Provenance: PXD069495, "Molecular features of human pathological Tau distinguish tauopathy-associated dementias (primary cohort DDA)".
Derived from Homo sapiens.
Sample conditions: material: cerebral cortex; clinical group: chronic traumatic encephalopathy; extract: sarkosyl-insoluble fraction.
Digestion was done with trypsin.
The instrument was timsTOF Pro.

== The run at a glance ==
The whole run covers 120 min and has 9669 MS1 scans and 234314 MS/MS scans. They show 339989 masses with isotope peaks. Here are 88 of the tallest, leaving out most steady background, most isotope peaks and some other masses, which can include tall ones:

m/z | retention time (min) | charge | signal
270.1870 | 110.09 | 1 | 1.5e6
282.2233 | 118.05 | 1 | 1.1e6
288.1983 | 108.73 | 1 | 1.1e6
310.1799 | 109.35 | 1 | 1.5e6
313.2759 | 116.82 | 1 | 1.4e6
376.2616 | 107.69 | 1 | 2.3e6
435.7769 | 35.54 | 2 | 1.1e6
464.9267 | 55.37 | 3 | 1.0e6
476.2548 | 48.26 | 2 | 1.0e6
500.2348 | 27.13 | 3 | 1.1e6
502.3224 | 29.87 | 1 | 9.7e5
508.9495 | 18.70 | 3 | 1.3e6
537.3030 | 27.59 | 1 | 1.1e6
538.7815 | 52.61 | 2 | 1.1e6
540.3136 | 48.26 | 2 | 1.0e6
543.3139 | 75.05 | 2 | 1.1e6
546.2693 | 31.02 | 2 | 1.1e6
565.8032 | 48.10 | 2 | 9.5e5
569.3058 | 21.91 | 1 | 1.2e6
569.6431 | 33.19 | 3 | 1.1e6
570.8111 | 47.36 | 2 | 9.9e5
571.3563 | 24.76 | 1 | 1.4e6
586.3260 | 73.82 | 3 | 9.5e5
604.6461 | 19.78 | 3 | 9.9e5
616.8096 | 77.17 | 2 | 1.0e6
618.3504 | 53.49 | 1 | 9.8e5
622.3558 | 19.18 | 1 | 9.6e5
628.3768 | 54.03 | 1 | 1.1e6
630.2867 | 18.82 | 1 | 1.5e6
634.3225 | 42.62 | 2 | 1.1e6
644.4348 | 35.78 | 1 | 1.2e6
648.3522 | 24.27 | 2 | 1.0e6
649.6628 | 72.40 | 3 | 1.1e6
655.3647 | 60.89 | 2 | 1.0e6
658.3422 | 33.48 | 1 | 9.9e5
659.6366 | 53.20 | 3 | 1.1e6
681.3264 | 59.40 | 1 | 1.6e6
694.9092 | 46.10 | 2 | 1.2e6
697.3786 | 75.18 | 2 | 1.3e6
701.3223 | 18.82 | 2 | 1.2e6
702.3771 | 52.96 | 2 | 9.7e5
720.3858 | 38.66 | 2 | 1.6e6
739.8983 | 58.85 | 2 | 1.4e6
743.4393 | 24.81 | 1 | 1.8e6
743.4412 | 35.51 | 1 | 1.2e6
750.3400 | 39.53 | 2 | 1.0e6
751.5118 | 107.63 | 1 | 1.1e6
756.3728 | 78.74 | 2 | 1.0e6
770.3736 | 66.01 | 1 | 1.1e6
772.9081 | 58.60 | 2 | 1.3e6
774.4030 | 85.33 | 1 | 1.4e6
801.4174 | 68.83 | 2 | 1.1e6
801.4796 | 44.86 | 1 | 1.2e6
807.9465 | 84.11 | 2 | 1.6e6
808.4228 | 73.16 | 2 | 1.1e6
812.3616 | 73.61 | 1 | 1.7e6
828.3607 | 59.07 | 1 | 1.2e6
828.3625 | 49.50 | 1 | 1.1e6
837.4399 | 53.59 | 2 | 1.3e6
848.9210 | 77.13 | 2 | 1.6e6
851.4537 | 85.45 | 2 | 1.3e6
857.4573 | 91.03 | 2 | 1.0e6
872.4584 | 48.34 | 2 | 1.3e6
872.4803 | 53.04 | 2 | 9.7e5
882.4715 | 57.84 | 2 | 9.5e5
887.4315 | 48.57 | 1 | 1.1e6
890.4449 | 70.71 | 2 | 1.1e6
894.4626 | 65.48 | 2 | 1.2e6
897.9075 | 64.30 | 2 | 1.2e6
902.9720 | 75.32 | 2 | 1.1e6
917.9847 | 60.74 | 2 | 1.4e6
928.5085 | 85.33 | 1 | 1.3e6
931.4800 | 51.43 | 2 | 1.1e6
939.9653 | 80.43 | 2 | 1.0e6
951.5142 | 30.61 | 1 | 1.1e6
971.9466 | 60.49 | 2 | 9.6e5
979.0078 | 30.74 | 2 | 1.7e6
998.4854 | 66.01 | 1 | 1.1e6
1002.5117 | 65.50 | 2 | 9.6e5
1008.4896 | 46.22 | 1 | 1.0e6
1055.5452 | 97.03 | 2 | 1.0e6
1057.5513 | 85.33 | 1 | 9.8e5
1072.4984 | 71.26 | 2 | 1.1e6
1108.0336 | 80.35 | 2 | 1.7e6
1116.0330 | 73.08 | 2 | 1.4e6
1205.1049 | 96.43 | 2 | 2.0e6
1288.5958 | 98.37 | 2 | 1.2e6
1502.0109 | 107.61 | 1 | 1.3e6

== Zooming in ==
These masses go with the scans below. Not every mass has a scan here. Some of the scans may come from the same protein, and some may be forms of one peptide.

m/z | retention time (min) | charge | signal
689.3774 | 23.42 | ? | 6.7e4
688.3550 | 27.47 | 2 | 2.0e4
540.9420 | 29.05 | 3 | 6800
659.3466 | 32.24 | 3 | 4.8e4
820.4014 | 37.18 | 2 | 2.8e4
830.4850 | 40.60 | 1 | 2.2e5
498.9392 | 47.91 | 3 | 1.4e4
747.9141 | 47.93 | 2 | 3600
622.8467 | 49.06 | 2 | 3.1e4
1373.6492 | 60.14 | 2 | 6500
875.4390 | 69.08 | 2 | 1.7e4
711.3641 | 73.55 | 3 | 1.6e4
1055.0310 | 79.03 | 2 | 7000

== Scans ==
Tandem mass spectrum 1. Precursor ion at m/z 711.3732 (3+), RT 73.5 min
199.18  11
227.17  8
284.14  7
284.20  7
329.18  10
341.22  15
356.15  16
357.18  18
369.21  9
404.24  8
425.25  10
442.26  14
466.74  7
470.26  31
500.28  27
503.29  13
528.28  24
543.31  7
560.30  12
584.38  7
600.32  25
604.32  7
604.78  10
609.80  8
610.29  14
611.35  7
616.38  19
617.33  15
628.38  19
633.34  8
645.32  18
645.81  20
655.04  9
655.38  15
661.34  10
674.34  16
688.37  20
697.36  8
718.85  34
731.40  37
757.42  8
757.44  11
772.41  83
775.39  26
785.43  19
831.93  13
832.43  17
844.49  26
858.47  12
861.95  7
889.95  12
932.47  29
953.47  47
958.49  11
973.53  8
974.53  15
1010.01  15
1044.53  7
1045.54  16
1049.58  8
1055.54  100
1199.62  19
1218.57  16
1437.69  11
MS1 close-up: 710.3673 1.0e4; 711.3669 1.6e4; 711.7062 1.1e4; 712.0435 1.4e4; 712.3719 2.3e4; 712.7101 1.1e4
Best hit: ILGADLIFAC[Propionamide]GETEKPEVR, probability 99%
Labelled peaks:
a_2+ 199.18
b_2+ 227.17
b_3+ 284.20
int(LGAD) 357.18
a_5+ 442.26
b_5+ 470.26
y_4+ 500.28
y_10++ 609.80
y_5-NH3+ 611.35
y_5+ 628.38
y_11++ 645.32
y_12++ 718.85
y_6+ 757.42
y_13++ 775.39
y_14++ 831.93
y_14++ iso1 832.43
y_7+ 858.47
y_17++ 953.47
y_18++ 1010.01
y_9+ 1044.53
y_10+ 1218.57
Probable co-eluting peptide: KLDVSIEM[Oxidation]PEELDISQLR/3 at m/z 711.04, with y_4+ 503.29, y_5+ 616.38, y_6+ 731.40, y_7+ 844.49, b_8+ 932.47, y_8+ 973.53

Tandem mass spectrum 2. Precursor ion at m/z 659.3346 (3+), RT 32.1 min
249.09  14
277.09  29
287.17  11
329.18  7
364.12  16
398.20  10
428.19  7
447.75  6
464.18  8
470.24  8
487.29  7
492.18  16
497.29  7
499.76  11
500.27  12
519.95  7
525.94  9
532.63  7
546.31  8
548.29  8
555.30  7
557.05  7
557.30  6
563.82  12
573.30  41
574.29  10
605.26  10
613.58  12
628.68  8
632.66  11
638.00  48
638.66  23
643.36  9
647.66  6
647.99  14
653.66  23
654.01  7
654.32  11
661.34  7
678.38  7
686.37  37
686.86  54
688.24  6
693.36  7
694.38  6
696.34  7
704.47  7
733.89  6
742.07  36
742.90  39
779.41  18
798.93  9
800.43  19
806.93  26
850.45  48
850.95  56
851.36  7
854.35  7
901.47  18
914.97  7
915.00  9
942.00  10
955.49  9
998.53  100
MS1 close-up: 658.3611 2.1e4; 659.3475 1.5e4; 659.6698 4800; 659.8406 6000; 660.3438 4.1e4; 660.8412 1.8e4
Best hit: M[Oxidation]ESQLSASKPTGGLPETAR, probability 99%
Labelled peaks:
a_2+ 249.09
b_2+ 277.09
int(ASK) 287.17
int(SQL) 329.18
b_3+ 364.12
a_4+ 464.18
b_4+ 492.18
y_10++ 499.76
y_10++ iso1 500.27
y_11-NH3++ 555.30
y_11++ 563.82
y_5+ 573.30
b_5+ 605.26
prec-CH4SO+++ 638.00
prec-NH3+++ 653.66
y_14++ 686.37
y_14++ iso1 686.86
y_15-H2O++ 733.89
y_15++ 742.90
y_8+ 800.43
y_16++ 806.93
y_17++ 850.45
y_17++ iso1 850.95
y_9+ 901.47
y_18++ 914.97
y_10+ 998.53

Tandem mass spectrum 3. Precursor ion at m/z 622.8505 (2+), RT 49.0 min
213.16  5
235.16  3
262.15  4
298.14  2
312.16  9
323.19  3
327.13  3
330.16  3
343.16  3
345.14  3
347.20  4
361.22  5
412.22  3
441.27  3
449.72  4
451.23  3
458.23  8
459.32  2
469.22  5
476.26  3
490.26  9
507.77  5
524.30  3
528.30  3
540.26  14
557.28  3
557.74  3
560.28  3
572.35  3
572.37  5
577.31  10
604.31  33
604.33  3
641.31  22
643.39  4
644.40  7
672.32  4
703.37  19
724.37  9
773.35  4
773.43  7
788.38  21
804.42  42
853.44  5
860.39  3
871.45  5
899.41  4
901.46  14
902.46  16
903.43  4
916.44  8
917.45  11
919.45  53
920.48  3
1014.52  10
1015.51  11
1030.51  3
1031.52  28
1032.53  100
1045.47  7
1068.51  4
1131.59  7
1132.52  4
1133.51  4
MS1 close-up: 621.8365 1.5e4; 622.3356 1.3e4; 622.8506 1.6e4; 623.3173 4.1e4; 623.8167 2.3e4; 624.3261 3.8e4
Best hit: LVLDTVNEVSR, probability 99%
Labelled peaks:
b_2+ 213.16
y_2+ 262.15
int(VNE) 343.16
y_3+ 361.22
b_4+ 441.27
y_8-H2O++ 451.23
y_4+ 490.26
y_9-H2O++ 507.77
b_5-H2O+ 524.30
y_5+ 604.31
y_6+ 703.37
y_7+ 804.42
y_8+ 919.45
y_9-H2O+ 1014.52
y_9-NH3+ 1015.51
y_9+ 1032.53
y_10+ 1131.59

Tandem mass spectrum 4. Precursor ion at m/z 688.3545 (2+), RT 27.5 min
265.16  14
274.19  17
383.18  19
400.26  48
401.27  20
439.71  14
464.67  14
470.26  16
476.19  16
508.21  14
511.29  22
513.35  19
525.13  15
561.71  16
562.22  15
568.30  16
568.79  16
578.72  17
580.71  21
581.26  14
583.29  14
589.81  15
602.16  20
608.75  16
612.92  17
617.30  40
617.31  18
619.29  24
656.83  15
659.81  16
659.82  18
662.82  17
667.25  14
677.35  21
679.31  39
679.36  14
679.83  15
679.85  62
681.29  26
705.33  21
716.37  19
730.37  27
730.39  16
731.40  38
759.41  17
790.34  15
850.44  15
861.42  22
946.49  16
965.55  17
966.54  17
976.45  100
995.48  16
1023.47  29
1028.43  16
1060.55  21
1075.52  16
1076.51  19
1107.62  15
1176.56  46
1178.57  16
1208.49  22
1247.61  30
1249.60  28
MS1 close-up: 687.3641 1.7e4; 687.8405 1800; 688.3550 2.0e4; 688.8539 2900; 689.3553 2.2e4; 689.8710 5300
Best hit: KATVDMLQAEGGR, probability 99%
Labelled peaks:
b_4+ 400.26
y_6+ 617.30
prec-H2O++ 679.36
prec-NH3++ 679.85
y_7+ 730.39
b_7+ 759.41
y_8+ 861.42
y_9+ 976.45
y_10+ 1075.52
y_11+ 1176.56
y_12+ 1247.61

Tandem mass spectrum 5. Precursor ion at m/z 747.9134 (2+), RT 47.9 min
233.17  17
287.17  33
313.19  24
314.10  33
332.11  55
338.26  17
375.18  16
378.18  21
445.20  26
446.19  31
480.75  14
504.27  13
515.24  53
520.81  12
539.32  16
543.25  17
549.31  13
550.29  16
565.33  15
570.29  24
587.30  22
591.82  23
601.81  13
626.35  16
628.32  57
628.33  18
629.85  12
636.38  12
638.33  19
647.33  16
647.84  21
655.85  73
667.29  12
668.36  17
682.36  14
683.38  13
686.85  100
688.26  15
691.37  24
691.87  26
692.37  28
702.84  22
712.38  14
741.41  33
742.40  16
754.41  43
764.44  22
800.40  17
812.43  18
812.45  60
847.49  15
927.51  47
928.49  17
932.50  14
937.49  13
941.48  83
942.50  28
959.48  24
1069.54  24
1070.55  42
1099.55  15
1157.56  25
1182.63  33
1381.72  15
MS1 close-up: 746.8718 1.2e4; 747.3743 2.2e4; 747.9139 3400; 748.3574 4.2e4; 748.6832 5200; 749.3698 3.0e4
Best hit: IAQLQEALLHC[Propionamide]GK, probability 99%
Labelled peaks:
b_3+ 313.19
y_3+ 378.18
y_4+ 515.24
y_10++ 591.82
y_5+ 628.32
y_11-NH3++ 647.33
y_11++ 655.85
y_12-H2O++ 682.36
b_6+ 683.38
y_12++ 691.37
y_12++ iso1 691.87
y_12++ iso2 692.37
y_6+ 741.41
b_7+ 754.41
y_7+ 812.45
y_8+ 941.48
y_9+ 1069.54
y_10+ 1182.63
y_12+ 1381.72

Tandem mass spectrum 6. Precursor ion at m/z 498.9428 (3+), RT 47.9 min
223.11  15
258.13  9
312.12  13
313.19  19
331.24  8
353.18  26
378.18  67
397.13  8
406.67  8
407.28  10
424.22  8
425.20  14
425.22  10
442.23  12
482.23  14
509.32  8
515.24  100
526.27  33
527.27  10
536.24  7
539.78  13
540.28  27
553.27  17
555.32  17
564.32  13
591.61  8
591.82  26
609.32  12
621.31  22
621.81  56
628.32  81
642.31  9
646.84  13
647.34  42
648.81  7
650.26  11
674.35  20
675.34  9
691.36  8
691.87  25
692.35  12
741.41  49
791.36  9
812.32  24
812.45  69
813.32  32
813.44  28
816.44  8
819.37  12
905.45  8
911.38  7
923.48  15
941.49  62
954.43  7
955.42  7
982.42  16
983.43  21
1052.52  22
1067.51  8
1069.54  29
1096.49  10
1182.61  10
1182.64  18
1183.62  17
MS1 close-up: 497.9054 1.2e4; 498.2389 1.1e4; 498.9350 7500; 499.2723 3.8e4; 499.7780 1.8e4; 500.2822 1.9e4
The same neutral mass as scan 5, in a different charge state and at about the same time. Shared peaks include scan 5's y_5+, y_6+, y_7+, y_8+, y_9+, y_10+, y_10++ and y_12++.
Best hit: IAQLQEALLHC[Propionamide]GK, probability 99%
Labelled peaks:
int(HC[Propionamide]) 312.12
b_3+ 313.19
y_3+ 378.18
int(LHC[Propionamide]) 425.20
int(LQEA) 442.23
y_4+ 515.24
y_9-H2O++ 526.27
y_10++ 591.82
y_5+ 628.32
y_11-H2O++ 646.84
y_11-NH3++ 647.34
y_12++ 691.36
y_6+ 741.41
y_7+ 812.45
y_8-H2O+ 923.48
y_8+ 941.49
y_9-NH3+ 1052.52
y_9+ 1069.54
y_10+ 1182.64

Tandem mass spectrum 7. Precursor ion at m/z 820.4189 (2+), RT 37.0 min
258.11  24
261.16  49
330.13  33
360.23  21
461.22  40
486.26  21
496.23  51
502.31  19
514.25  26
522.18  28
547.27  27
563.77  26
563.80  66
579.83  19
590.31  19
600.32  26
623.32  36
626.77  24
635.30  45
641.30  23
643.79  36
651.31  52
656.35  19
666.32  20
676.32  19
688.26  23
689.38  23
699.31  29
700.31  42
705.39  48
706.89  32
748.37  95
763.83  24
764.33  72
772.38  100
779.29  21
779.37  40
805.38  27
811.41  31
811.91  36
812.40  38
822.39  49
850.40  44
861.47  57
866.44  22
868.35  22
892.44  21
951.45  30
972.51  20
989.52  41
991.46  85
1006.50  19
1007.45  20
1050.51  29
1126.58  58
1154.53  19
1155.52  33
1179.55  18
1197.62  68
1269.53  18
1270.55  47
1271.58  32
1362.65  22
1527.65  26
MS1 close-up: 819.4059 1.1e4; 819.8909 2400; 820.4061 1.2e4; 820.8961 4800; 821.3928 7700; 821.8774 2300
Best hit: N[Deamidated]DVLAHQATVETVNK, probability 98%
Labelled peaks:
y_2+ 261.16
b_3+ 330.13
y_3+ 360.23
y_9-H2O++ 486.26
b_5-H2O+ 496.23
b_5+ 514.25
y_10++ 563.80
y_5+ 590.31
a_6+ 623.32
b_6+ 651.31
y_6+ 689.38
y_13++ 705.39
b_7+ 779.37
prec-H2O++ 811.41
prec-NH3++ 811.91
b_8+ 850.40
y_8+ 861.47
b_9+ 951.45
y_9-NH3+ 972.51
y_9+ 989.52
b_10+ 1050.51
y_10+ 1126.58
b_11+ 1179.55
y_11+ 1197.62
b_13-NH3+ 1362.65

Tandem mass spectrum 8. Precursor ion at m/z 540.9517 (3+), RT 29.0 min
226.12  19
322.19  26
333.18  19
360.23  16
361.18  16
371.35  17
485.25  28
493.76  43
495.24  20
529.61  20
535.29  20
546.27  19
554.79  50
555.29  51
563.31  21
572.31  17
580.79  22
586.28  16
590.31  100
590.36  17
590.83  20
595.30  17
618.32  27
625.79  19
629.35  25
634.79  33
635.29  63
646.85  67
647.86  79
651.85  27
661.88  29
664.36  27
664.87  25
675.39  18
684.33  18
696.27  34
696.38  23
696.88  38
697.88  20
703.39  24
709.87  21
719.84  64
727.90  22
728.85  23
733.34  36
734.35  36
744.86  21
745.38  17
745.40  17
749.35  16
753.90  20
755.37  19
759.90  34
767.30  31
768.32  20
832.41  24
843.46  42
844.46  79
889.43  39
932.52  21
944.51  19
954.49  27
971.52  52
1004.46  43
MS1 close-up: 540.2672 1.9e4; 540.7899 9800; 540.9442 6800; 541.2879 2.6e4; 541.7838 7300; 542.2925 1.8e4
Best hit: NDVLAHQAT[Dehydrated]VETVNK, probability 70%; alternatively NDVLAHQATVET[Dehydrated]VNK, probability 10%; alternatively NDVLAHQATVE[Dehydrated]TVNK, probability 5%
Localization is not certain.
Labelled peaks (best match):
int(LAH) 322.19
y_3+ 360.23
y_10-NH3++ 546.27
y_10++ 554.79
y_10++ iso1 555.29
y_5-H2O+ 572.31
b_11++ 580.79
y_5+ 590.31
y_12++ 646.85
y_13++ 696.38
y_13++ iso1 696.88
y_14-NH3++ 745.38
y_14++ 753.90
b_8-NH3+ 832.41
y_8+ 843.46
y_9-NH3+ 954.49
y_9+ 971.52

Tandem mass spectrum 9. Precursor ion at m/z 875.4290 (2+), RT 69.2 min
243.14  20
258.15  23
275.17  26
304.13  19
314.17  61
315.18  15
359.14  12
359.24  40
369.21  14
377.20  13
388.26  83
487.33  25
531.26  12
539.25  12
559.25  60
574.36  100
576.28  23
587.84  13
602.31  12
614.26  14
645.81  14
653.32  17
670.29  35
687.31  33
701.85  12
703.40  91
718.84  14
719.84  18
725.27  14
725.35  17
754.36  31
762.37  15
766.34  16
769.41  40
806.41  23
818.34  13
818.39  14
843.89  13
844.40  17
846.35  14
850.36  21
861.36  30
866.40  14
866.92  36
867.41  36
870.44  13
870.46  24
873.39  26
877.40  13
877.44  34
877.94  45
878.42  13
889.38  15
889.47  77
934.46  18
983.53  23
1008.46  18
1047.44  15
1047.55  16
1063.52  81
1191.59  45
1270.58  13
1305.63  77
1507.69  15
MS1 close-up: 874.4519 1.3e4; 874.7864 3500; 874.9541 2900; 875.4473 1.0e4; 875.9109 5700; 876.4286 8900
Best hit: LEAMNQC[Propionamide]WESVLQK, probability 99%
Labelled peaks:
y_2-NH3+ 258.15
y_2+ 275.17
b_3+ 314.17
y_3+ 388.26
y_4+ 487.33
a_5+ 531.26
b_5+ 559.25
y_5+ 574.36
y_10++ 653.32
b_6-NH3+ 670.29
b_6+ 687.31
y_6+ 703.40
y_11++ 718.84
y_12++ 754.36
b_7+ 861.36
prec-H2O++ 866.40
prec-NH3++ 866.92
y_7+ 889.47
b_8+ 1047.44
y_8+ 1063.52
y_9+ 1191.59
y_10+ 1305.63
y_12+ 1507.69

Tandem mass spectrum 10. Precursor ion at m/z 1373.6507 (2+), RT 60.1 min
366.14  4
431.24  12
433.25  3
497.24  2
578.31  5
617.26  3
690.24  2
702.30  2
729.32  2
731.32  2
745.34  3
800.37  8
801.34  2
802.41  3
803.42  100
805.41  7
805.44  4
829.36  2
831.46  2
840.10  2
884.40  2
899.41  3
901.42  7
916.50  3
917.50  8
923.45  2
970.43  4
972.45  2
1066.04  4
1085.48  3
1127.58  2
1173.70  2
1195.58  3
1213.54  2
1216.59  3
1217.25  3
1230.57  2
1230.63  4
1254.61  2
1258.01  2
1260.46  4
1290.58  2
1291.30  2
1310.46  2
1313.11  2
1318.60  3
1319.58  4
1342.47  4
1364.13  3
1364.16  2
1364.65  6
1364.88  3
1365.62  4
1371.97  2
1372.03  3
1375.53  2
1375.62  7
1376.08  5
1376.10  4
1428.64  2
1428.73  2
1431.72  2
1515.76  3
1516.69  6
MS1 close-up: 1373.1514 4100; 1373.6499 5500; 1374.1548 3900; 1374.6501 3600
Best hit: EVEEELATSGGQSPTGEQIPQFQQR via the M+1 peak, probability 50%; alternatively EVEEELATSGGQ[Deamidated]SPTGEQIPQFQQR, probability 35%
Deamidation and a 13C precursor both add about 1 Da.
Labelled peaks (best match):
y_3+ 431.24
y_4+ 578.31
b_6+ 729.32
b_7+ 800.37
y_6+ 803.42
b_8+ 901.42
y_7+ 916.50
y_7+ iso1 917.50
b_9-H2O+ 970.43
b_12-NH3+ 1213.54
b_12+ 1230.57
y_10+ 1230.63
prec-H2O++ 1364.13
prec-NH3++ 1364.65
y_12+ 1428.73
y_13+ 1515.76

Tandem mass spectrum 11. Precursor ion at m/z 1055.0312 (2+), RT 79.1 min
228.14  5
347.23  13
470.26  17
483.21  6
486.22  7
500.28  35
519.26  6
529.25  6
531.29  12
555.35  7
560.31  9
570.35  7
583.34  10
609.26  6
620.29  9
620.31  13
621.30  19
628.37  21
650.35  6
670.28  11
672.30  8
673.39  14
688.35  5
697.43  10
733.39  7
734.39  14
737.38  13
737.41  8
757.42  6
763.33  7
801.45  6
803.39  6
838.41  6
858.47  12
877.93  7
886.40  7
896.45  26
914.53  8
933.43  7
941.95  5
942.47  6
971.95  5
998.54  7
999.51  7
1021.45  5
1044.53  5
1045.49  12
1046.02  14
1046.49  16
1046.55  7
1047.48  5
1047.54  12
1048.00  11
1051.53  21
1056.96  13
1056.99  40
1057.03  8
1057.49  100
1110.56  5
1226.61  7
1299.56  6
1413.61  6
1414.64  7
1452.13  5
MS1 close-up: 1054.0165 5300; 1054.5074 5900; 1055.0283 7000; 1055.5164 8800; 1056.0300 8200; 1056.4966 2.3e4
Against scan 1, this peptide measures about 23.05 Da lighter. Recurring here: scan 1's b_5+, y_4+, y_5+, y_6+, y_7+ and y_9+. Moved by the same mass, divided by the ion's charge: scan 1's y_17++ to 941.95.
Best hit: ILGADLIFAC[Trioxidation]GETEKPEVR, probability 90%
Labelled peaks:
b_5+ 470.26
y_4+ 500.28
a_6+ 555.35
b_6+ 583.34
y_5+ 628.37
y_6+ 757.42
y_7+ 858.47
y_15++ 877.93
b_9+ 914.53
y_17-NH3++ 933.43
y_17++ 941.95
y_9+ 1044.53
prec-H2O++ 1046.02
y_12+ 1413.61

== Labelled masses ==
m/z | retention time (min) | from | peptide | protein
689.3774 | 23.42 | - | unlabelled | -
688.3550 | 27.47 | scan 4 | KATVDMLQAEGGR | MACF1
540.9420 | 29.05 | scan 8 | NDVLAHQAT[Dehydrated]VETVNK (site uncertain) | MACF1
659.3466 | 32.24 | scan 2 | M[Oxidation]ESQLSASKPTGGLPETAR | MACF1
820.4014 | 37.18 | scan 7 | N[Deamidated]DVLAHQATVETVNK | MACF1
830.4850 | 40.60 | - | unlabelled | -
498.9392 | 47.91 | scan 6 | IAQLQEALLHC[Propionamide]GK | MACF1
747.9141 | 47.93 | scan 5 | IAQLQEALLHC[Propionamide]GK | MACF1
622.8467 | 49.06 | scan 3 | LVLDTVNEVSR | MACF1
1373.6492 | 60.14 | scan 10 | EVEEELATSGGQSPTGEQIPQFQQR via the M+1 peak (uncertain) | MACF1
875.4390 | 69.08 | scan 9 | LEAMNQC[Propionamide]WESVLQK | MACF1
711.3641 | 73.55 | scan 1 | ILGADLIFAC[Propionamide]GETEKPEVR | MACF1
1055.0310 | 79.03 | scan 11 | ILGADLIFAC[Trioxidation]GETEKPEVR | MACF1

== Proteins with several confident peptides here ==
- Scans 1, 2, 3, 4, 5, 6, 7, 8, 9, 10 and 11: 8 peptides of Microtubule-actin cross-linking factor 1, isoforms 1/2/3/4/5 (MACF1, Q9UPN3). These scans cover residues 5336-5348, 5398-5410, 5580-5604, 5617-5627, 6066-6084, 6271-6285, 6306-6319 and 6351-6369 of its 7388 residues.